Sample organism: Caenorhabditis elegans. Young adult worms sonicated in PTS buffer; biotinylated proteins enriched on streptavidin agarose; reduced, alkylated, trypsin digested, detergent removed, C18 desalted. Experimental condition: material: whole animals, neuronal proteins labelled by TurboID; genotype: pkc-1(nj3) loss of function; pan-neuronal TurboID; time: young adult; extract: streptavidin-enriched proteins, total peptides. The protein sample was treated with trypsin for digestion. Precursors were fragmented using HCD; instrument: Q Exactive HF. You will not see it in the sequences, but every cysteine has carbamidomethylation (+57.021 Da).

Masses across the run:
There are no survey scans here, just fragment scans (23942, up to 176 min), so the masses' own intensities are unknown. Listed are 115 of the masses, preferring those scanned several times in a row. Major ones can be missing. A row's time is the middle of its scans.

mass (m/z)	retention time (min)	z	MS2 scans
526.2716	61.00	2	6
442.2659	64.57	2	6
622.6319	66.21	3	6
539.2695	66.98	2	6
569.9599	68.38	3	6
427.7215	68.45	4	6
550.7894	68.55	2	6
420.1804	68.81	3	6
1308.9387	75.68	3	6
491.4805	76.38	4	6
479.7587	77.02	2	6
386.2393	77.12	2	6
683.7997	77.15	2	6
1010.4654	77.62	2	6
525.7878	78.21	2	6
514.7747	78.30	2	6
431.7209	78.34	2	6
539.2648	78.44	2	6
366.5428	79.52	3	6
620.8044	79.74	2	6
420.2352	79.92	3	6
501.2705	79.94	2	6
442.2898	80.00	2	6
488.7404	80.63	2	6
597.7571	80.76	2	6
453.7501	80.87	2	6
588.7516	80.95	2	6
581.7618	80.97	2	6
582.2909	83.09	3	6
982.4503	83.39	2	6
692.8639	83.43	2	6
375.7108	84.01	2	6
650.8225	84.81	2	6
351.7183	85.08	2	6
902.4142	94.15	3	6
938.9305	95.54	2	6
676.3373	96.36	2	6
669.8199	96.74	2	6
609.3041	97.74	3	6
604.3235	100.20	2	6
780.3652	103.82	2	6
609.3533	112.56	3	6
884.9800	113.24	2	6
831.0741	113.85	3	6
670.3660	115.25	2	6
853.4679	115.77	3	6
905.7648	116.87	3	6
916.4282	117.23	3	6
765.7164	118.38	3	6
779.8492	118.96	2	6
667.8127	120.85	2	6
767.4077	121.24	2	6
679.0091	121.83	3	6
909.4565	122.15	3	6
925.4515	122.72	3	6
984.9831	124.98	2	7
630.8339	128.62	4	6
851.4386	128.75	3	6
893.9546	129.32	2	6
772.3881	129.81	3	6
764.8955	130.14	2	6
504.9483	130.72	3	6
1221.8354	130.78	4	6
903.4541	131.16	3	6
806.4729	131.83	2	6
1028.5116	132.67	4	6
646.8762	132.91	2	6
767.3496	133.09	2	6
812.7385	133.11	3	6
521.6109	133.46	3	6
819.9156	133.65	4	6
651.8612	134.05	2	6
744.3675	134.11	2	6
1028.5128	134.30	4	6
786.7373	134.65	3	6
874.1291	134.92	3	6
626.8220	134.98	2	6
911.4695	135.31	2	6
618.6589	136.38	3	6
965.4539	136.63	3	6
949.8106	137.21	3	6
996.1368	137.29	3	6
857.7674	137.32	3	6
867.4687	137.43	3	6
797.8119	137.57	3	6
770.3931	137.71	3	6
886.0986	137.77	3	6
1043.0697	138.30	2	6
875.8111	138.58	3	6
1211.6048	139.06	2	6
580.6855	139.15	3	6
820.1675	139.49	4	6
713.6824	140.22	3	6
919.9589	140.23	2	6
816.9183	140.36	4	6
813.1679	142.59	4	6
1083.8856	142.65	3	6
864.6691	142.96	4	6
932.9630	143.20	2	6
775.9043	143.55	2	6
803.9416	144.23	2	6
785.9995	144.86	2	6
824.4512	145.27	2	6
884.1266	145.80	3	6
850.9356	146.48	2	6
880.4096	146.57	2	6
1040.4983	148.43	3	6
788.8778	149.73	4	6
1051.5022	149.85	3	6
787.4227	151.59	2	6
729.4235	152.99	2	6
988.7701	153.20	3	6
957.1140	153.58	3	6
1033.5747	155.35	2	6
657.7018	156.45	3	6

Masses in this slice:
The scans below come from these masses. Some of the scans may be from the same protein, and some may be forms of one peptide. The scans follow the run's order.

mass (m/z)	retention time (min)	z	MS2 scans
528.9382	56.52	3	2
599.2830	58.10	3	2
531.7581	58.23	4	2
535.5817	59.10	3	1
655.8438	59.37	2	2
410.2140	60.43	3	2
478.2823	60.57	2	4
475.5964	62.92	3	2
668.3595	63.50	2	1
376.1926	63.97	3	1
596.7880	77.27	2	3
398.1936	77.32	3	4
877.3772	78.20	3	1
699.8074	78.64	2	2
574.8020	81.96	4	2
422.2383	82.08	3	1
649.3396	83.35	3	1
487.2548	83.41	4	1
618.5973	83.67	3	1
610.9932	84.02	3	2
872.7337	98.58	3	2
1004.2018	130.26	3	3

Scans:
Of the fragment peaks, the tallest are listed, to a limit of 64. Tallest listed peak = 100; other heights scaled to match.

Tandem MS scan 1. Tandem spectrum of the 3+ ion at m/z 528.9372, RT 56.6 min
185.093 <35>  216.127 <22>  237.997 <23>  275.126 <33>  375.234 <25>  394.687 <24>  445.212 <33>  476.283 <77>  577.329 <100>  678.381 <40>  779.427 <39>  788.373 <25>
Fragment matches: 275.126: b2; 375.234: y3; 394.687: b7-H2O^2+; 445.212: b8-H2O^2+; 476.283: y4; 577.329: y5; 678.381: y6; 779.427: y7; 788.373: b7-H2O
Best hit: HHVTETTTTTTVTR (prob. 0.90)
Source protein: AO13 ankyrin (unc-44, Q17343)

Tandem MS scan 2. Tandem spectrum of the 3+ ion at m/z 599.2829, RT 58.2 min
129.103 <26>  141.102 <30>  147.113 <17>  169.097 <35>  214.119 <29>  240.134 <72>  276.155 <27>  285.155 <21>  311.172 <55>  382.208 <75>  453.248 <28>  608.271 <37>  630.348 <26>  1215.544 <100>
Fragment matches: 129.103: y1-H2O; 141.102: a2; 147.113: y1; 169.097: b2; 214.119: internal AAA; 240.134: b3; 276.155: y2; 285.155: internal AAAA; 311.172: b4; 382.208: b5; 453.248: b6; 608.271: y10^2+; 630.348: y5; 1215.544: y10
Best hit: PAAAAAQPEDDEPKEEK (prob. 0.99)
Source protein: Probable elongation factor 1-gamma (eef-1G, P54412)

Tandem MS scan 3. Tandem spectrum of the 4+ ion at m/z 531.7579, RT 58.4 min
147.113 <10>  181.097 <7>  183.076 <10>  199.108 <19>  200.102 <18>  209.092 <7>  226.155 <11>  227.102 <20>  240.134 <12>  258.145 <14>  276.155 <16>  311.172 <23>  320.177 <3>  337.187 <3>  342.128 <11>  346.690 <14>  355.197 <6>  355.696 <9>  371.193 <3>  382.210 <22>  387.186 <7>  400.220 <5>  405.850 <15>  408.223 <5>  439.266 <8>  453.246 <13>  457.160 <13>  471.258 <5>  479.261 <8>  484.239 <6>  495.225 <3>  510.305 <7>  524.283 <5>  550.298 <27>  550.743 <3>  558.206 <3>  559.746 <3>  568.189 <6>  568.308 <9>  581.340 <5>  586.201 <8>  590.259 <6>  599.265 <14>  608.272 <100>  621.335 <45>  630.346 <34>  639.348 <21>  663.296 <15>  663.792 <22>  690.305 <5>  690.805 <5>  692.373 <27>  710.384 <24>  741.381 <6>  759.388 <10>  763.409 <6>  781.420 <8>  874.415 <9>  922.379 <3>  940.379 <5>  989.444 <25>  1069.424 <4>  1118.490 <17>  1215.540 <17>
Against scan 2, the neutral mass is about 328.18 Da heavier. Shared peaks include that scan's y1, y2, y5, y10 and y10^2+. Shifted by that mass: scan 2's b3 to 568.308 (b6 here), b4 to 639.348 (b7 here), b5 to 710.384 (b8 here), b6 to 781.420 (b9 here).
Fragment matches: 147.113: y1; 183.076: b2-H2O; 199.108: internal PE-CO; 200.102: internal AQ; 209.092: internal PE-H2O; 226.155: internal KP; 227.102: internal PE; 240.134: b5-H2O^2+; 258.145: y2-H2O; 276.155: y2; 311.172: b3-H2O; 320.177: b7^2+; 337.187: internal EPK-H2O; 342.128: internal PED; 346.690: b8-H2O^2+; 355.197: internal EPK; 355.696: b8^2+; 371.193: y6-H2O^2+; 382.210: b9-H2O^2+; 387.186: y3-H2O; 405.850: y10^3+; 408.223: b4-H2O; 453.246: internal PAAAAA; 457.160: internal PEDD; 479.261: b5-H2O; 484.239: internal EPKE; 495.225: y8^2+; 550.298: b6-H2O; 550.743: y9-H2O^2+; 559.746: y9^2+; 568.308: b6; 586.201: internal PEDDE; 599.265: y10-H2O^2+; 608.272: y10^2+; 621.335: b7-H2O; 630.346: y5; 639.348: b7; 663.296: y11-H2O^2+; 663.792: y11-NH3^2+; 692.373: b8-H2O; 710.384: b8; 741.381: y6-H2O; 759.388: y6; 763.409: b9-H2O; 781.420: b9; 874.415: y7; 989.444: y8; 1118.490: y9; 1215.540: y10
Best hit: EAKPAAAAAQPEDDEPKEEK (prob. 0.98)
Source protein: Probable elongation factor 1-gamma (eef-1G, P54412)

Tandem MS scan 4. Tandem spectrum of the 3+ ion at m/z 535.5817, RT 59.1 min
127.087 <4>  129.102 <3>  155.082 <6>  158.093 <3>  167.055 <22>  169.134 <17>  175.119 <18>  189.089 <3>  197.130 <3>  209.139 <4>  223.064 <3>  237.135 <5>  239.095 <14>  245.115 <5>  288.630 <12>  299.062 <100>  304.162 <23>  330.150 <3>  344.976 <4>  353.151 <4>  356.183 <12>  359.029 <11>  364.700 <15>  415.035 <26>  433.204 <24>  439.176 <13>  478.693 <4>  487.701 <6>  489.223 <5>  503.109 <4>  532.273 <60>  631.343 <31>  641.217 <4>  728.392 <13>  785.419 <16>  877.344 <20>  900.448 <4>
Fragment matches: 127.087: internal GP-CO; 155.082: internal GP; 158.093: y1-NH3; 169.134: internal PV-CO; 175.119: y1; 197.130: internal PV; 209.139: a2; 237.135: b2; 245.115: b4^2+; 288.630: b5^2+; 304.162: y2; 353.151: b6^2+; 356.183: b3-H2O; 364.700: y6^2+; 433.204: y3; 439.176: b8^2+; 478.693: b9-H2O^2+; 487.701: b9^2+; 489.223: b4; 532.273: y4; 631.343: y5; 728.392: y6; 785.419: y7; 877.344: b8; 900.448: y8
Best hit: HVHDSEDGPVVEER (prob. 0.99)
Source protein: AO13 ankyrin (unc-44, Q17343)

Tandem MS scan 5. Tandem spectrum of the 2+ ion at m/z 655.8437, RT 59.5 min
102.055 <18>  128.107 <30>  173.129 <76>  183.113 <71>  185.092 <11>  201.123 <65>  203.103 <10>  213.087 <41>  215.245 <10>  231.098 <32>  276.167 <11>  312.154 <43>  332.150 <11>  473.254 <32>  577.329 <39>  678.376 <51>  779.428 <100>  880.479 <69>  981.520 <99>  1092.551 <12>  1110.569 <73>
Against scan 1, this peptide measures about 274.12 Da lighter. Recurring here: scan 1's y5, y6 and y7.
Fragment matches: 102.055: immonium E; 173.129: a2; 183.113: b2-H2O; 185.092: internal TT-H2O; 201.123: b2; 203.103: internal TT; 213.087: internal TE-H2O; 231.098: internal TE; 276.167: y2; 312.154: b3-H2O; 577.329: y5; 678.376: y6; 779.428: y7; 880.479: y8; 981.520: y9; 1092.551: y10-H2O; 1110.569: y10
Best hit: VTETTTTTTVTR (prob. 0.99)
Source protein: AO13 ankyrin (unc-44, Q17343)

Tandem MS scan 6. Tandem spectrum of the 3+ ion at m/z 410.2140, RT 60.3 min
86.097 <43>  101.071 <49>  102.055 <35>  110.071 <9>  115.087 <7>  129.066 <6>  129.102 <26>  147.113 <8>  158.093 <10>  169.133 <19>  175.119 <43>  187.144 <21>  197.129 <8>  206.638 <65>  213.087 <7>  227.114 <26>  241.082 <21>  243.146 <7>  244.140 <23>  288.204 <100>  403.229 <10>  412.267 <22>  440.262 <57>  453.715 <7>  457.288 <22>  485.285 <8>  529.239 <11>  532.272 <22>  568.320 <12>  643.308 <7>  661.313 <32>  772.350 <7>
Fragment matches: 86.097: immonium L/I; 101.071: immonium Q; 102.055: immonium E; 158.093: y1-NH3; 169.133: internal PV-CO; 175.119: y1; 197.129: internal PV; 227.114: b2-NH3; 244.140: b2; 288.204: y2; 403.229: y3; 412.267: a4; 440.262: b4; 532.272: y4; 568.320: b5; 643.308: y5-H2O; 661.313: y5; 772.350: y6-NH3
Best hit: SRPVQEEDLR (prob. 0.99)
Source protein: AO13 ankyrin (unc-44, Q17343)

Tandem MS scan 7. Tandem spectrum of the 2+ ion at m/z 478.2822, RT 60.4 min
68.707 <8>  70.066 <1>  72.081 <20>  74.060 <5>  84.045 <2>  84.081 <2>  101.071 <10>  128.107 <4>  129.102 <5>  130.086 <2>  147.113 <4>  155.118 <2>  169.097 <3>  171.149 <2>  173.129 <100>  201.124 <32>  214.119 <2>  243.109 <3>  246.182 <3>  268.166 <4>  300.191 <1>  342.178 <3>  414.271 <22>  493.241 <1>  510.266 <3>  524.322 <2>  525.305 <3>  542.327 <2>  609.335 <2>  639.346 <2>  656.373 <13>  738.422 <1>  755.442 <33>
Fragment matches: 70.066: immonium P; 72.081: immonium V; 74.060: a1; 84.045: immonium Q-NH3; 84.081: immonium K-NH3; 101.071: immonium Q; 129.102: y1-H2O; 130.086: y1-NH3; 147.113: y1; 169.097: internal PA; 173.129: a2; 201.124: b2; 214.119: internal VN; 243.109: internal NQ; 246.182: y2; 268.166: internal PAV; 300.191: b3; 342.178: internal VNQ; 414.271: y4; 525.305: y5-NH3; 542.327: y5; 639.346: b6; 656.373: y6; 738.422: y7-NH3; 755.442: y7
Best hit: TVVNQPAVK (prob. 0.99)
Source protein: Probable elongation factor 1-gamma (eef-1G, P54412)

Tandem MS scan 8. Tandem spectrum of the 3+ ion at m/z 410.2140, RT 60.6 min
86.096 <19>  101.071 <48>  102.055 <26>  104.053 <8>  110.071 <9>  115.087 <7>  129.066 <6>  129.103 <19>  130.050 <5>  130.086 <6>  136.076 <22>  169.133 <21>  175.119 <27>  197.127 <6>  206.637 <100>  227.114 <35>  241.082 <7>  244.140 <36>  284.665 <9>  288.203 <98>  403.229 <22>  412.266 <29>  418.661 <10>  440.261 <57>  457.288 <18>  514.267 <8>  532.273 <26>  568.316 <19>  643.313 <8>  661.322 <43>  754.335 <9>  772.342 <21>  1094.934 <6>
Same precursor as scan 6 and at about the same time. Recurring here: scan 6's b2, b4, b5, y1, y2, y3, y4 and y5.
Fragment matches: 86.096: immonium L/I; 101.071: immonium Q; 102.055: immonium E; 169.133: internal PV-CO; 175.119: y1; 197.127: internal PV; 227.114: b2-NH3; 244.140: b2; 284.665: b5^2+; 288.203: y2; 403.229: y3; 412.266: a4; 440.261: b4; 514.267: y4-H2O; 532.273: y4; 568.316: b5; 661.322: y5; 772.342: y6-NH3
Best hit: SRPVQEEDLR (prob. 0.99)
Source protein: AO13 ankyrin (unc-44, Q17343)

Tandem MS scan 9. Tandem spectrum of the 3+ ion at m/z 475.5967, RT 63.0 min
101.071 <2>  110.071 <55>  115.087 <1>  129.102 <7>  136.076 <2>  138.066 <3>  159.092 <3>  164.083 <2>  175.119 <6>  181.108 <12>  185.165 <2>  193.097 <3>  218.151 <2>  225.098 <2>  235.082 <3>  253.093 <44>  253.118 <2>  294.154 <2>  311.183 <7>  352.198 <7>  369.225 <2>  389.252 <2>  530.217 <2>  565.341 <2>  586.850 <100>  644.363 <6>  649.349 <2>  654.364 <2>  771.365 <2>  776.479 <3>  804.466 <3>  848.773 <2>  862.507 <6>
Fragment matches: 110.071: immonium H; 175.119: y1; 225.098: a2; 235.082: b2-H2O; 253.093: b2; 311.183: internal PGR; 352.198: y3-NH3; 369.225: y3; 565.341: y5; 586.850: y11^2+; 644.363: y12^2+; 862.507: y8
Best hit: HDPGRPISPVPPR (prob. 0.99)
Source protein: AO13 ankyrin (unc-44, Q17343)

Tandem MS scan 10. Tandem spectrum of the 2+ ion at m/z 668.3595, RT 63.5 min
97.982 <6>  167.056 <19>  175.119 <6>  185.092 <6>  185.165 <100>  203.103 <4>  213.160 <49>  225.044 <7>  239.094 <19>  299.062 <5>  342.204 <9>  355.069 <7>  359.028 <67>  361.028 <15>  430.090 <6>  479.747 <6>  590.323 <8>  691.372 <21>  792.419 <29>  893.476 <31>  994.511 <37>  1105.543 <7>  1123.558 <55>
Fragment matches: 175.119: y1; 185.092: internal TT-H2O; 185.165: a2; 203.103: internal TT; 213.160: b2; 342.204: b3; 590.323: y5; 691.372: y6; 792.419: y7; 893.476: y8; 994.511: y9; 1105.543: y10-H2O; 1123.558: y10
Best hit: VIETTTTNTVTR (prob. 0.99)
Source protein: AO13 ankyrin (unc-44, Q17343)

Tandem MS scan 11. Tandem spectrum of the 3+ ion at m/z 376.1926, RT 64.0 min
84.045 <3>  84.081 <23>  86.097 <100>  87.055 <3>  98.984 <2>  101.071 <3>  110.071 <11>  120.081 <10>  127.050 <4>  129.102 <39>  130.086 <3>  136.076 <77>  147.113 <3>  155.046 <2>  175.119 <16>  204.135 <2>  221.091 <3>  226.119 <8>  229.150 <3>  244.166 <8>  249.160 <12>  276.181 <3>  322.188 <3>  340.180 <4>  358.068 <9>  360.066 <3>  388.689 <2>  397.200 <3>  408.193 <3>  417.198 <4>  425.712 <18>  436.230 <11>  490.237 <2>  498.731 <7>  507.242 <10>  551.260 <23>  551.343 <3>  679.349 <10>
Fragment matches: 84.081: immonium K-NH3; 86.097: immonium L/I; 87.055: immonium N; 120.081: immonium F; 136.076: immonium Y; 175.119: y1; 221.091: internal YG; 249.160: a2; 322.188: y2; 340.180: y5^2+; 388.689: y6-NH3^2+; 397.200: y6^2+; 417.198: y7-NH3^2+; 425.712: y7^2+; 436.230: y3; 498.731: y8-NH3^2+; 507.242: y8^2+; 551.260: y4; 679.349: y5
Best hit: LYGNKDNFR (prob. 0.99)
Source protein: Probable elongation factor 1-gamma (eef-1G, P54412)

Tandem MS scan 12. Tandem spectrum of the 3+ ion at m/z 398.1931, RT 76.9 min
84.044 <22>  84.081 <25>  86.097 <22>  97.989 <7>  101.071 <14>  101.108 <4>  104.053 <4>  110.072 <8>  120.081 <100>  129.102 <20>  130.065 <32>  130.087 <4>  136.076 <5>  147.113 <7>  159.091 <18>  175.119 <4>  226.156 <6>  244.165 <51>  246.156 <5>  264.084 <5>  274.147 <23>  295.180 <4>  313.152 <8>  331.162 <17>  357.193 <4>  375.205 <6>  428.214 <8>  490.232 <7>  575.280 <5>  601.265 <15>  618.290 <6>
Fragment matches: 84.044: immonium Q-NH3; 84.081: immonium K-NH3; 101.071: immonium Q; 101.108: immonium K; 104.053: immonium M; 120.081: immonium F; 129.102: y1-H2O; 130.087: y1-NH3; 147.113: y1; 226.156: y2-H2O; 244.165: y2; 313.152: b3-H2O; 331.162: b3; 357.193: y3-H2O; 375.205: y3; 428.214: b4; 490.232: y4; 575.280: b5; 601.265: y5-NH3; 618.290: y5
Best hit: SKDPFQDMPK (prob. 0.99)
Source protein: Probable elongation factor 1-gamma (eef-1G, P54412)

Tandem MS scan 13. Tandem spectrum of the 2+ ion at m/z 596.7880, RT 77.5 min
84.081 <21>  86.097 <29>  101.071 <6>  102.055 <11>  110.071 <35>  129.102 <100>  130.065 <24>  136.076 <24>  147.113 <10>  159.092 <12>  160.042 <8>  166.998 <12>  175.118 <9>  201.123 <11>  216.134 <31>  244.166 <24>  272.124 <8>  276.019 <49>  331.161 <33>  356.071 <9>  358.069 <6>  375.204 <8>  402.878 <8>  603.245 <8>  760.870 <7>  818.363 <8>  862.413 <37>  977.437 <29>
Same neutral mass as scan 12, in a different charge state. The peaks in common include scan 12's b3, y1, y2 and y3.
Fragment matches: 84.081: immonium K-NH3; 101.071: immonium Q; 129.102: y1-H2O; 147.113: y1; 216.134: b2; 244.166: y2; 331.161: b3; 375.204: y3; 818.363: b7; 862.413: y7; 977.437: y8
Best hit: SKDPFQDMPK (prob. 0.99)
Source protein: Probable elongation factor 1-gamma (eef-1G, P54412)

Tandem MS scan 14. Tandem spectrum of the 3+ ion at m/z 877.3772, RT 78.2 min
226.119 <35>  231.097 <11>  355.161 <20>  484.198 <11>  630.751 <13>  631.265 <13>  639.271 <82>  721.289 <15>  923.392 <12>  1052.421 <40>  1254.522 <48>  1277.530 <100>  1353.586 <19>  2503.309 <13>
Fragment matches: 226.119: internal PQ; 231.097: internal TE; 355.161: internal PQE; 630.751: y10-NH3^2+; 639.271: y10^2+; 721.289: b6-H2O; 1052.421: y8; 1254.522: b11; 1277.530: y10; 1353.586: b12
Best hit: ESEHQQITEGDVPQEEEETEMR (prob. 0.60)
Source protein: AO13 ankyrin (unc-44, Q17343), if the peptide is right

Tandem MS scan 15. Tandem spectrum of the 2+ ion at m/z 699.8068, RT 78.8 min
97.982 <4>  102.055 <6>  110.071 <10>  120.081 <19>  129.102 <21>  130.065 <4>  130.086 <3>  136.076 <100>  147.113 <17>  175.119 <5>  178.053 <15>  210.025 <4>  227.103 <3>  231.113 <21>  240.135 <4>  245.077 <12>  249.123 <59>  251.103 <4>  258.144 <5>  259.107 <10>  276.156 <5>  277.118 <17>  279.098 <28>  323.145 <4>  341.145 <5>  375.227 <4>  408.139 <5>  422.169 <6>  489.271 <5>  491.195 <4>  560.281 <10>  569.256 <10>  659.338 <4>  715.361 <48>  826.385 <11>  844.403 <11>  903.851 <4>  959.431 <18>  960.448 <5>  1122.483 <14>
Fragment matches: 102.055: a1; 120.081: immonium F; 129.102: y1-H2O; 130.086: y1-NH3; 136.076: immonium Y; 147.113: y1; 227.103: internal EP; 245.077: internal DE; 249.123: a2; 251.103: internal YD-CO; 258.144: y2-H2O; 259.107: b2-H2O; 276.156: y2; 277.118: b2; 279.098: internal YD; 341.145: internal PEN; 375.227: y3; 408.139: internal YDE; 422.169: b3-H2O; 489.271: y4; 569.256: internal PENVE; 715.361: y6; 826.385: y7-H2O; 844.403: y7; 959.431: y8; 1122.483: y9
Best hit: EFYDEPENVEK (prob. 0.99)
Source protein: AO13 ankyrin (unc-44, Q17343)

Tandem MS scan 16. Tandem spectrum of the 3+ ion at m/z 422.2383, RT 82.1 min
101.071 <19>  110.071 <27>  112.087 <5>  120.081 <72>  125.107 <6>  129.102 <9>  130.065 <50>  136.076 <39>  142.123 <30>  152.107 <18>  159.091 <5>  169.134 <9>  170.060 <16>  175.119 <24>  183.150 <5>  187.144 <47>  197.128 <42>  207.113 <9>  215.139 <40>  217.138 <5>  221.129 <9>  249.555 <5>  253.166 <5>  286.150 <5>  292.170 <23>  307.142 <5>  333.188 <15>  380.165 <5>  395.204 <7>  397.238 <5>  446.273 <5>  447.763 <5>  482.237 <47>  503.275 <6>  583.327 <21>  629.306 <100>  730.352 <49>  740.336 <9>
Fragment matches: 101.071: immonium Q; 110.071: immonium H; 112.087: immonium R-NH3; 175.119: y1; 215.139: a2; 292.170: y5^2+; 333.188: y3; 397.238: y7^2+; 446.273: y4; 447.763: y8^2+; 503.275: y9-NH3^2+; 583.327: y5
Best hit: ELQTPLHIASR (prob. 0.99)
Source protein: AO13 ankyrin (unc-44, Q17343)

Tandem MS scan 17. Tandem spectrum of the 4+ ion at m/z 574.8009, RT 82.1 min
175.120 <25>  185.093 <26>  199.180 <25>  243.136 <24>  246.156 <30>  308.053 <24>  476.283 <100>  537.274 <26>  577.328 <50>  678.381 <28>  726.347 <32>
Fragment matches: 175.120: y1; 243.136: internal IE; 476.283: y4; 537.274: b9^2+; 577.328: y5; 678.381: y6; 726.347: b6
Best hit: EVRPDEPHIIETTTTTTVTR (prob. 0.90)
Source protein: AO13 ankyrin (unc-44, Q17343)

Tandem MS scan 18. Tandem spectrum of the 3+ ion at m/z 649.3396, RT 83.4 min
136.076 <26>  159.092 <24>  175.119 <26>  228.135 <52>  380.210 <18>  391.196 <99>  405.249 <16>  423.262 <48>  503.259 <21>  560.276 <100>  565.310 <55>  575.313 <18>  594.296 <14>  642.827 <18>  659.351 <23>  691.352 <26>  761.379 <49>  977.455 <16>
Fragment matches: 175.119: y1; 380.210: b7^2+; 405.249: internal PPPL; 565.310: b5; 575.313: y5; 594.296: y11^2+; 642.827: y12^2+; 691.352: y13^2+; 761.379: y7; 977.455: y9
Best hit: DKLAHPPPLSEGEELASR (prob. 0.90)
Source protein: AO13 ankyrin (unc-44, Q17343)

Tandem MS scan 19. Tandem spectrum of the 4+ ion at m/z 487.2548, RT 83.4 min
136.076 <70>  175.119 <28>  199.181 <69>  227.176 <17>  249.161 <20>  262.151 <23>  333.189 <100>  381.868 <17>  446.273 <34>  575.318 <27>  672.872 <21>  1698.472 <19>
Fragment matches: 175.119: y1; 262.151: y2; 333.189: y3; 446.273: y4; 575.318: y5
Best hit: DKLAHPPPLSEGEELASR (prob. 0.90)
Source protein: AO13 ankyrin (unc-44, Q17343)

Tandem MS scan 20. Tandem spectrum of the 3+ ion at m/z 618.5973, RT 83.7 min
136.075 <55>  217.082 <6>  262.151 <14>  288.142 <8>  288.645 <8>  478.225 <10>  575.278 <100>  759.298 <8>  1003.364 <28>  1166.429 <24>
Fragment matches: 136.075: immonium Y; 217.082: internal DT; 262.151: y2; 288.142: y5^2+; 478.225: y4; 575.278: y5; 759.298: b6; 1003.364: b8; 1166.429: b9
Best hit: EHFDTEEDYIPSESR (prob. 0.90)
Source protein: AO13 ankyrin (unc-44, Q17343)

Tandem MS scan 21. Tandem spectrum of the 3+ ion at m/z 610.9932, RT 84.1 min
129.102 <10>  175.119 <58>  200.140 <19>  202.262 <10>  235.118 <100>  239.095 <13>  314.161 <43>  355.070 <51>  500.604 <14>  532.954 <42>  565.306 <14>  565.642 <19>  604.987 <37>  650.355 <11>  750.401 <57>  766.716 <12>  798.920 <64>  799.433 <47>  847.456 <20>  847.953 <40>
Fragment matches: 175.119: y1; 235.118: b2; 314.161: b3-H2O; 500.604: y13^3+; 532.954: y14^3+; 565.306: y15^3+; 565.642: y15^3+ isotope; 604.987: p-H2O^3+; 750.401: y13^2+; 798.920: y14^2+; 847.456: y15^2+; 847.953: y15^2+ isotope
Best hit: HPPPIVQDRPSAVFDR (prob. 0.90)
Source protein: Rho GTPase-activating protein syd-1 (syd-1, Q86NH1)

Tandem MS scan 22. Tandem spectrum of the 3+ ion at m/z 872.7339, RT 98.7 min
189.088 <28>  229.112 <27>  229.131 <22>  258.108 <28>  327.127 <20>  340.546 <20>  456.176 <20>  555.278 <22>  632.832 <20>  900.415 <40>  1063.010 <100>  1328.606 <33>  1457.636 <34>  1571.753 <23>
Fragment matches: 189.088: b2; 258.108: b3-H2O; 555.278: internal PVEQT; 900.415: y7; 1063.010: y18^2+; 1328.606: y11; 1457.636: y12
Best hit: TSSSEPVEQTLEEADITEETHQR (prob. 0.60)
Source protein: AO13 ankyrin (unc-44, Q17343), if the peptide is right

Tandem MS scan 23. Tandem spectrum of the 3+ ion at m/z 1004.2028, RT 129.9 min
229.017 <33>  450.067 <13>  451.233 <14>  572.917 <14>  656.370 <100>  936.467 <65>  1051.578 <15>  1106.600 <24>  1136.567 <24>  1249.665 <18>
Fragment matches: 656.370: b6; 936.467: y8; 1106.600: b10; 1136.567: y10; 1249.665: y11
Best hit: IRSDALPPQQPICTLAISLPEYTGEIK (prob. 0.60)
Source protein: AO13 ankyrin (unc-44, Q17343), if the peptide is right

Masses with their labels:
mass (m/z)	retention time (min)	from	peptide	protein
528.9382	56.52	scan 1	HHVTETTTTTTVTR	unc-44
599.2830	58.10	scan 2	PAAAAAQPEDDEPKEEK	eef-1G
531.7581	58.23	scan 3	EAKPAAAAAQPEDDEPKEEK	eef-1G
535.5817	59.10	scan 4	HVHDSEDGPVVEER	unc-44
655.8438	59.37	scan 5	VTETTTTTTVTR	unc-44
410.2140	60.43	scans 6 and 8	SRPVQEEDLR	unc-44
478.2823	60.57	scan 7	TVVNQPAVK	eef-1G
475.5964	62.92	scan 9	HDPGRPISPVPPR	unc-44
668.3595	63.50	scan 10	VIETTTTNTVTR	unc-44
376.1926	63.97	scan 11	LYGNKDNFR	eef-1G
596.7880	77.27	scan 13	SKDPFQDMPK	eef-1G
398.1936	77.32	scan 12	SKDPFQDMPK	eef-1G
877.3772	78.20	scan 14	ESEHQQITEGDVPQEEEETEMR (uncertain)	unc-44, if the peptide is right
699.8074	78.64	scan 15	EFYDEPENVEK	unc-44
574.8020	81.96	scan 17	EVRPDEPHIIETTTTTTVTR	unc-44
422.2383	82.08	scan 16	ELQTPLHIASR	unc-44
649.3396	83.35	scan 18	DKLAHPPPLSEGEELASR	unc-44
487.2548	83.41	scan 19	DKLAHPPPLSEGEELASR	unc-44
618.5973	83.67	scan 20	EHFDTEEDYIPSESR	unc-44
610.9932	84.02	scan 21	HPPPIVQDRPSAVFDR	syd-1
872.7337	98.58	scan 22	TSSSEPVEQTLEEADITEETHQR (uncertain)	unc-44, if the peptide is right
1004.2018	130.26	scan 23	IRSDALPPQQPICTLAISLPEYTGEIK (uncertain)	unc-44, if the peptide is right

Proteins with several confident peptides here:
- Scans 1, 4, 5, 6, 8, 9, 10, 15, 16, 17, 18, 19 and 20: 11 peptides of AO13 ankyrin (unc-44, Q17343). These scans cover residues 490-500, 1052-1069, 1682-1695, 3335-3348, 3543-3562, 3725-3735, 4868-4879, 5017-5031, 6419-6431 and 6775-6784 of its 6994 residues. Scans 14, 22 and 23 may belong here too.
- Scans 2, 3, 7, 11, 12 and 13: 5 peptides of Probable elongation factor 1-gamma (eef-1G, P54412). These scans cover residues 5-13, 171-179 and 219-248 of its 398 residues.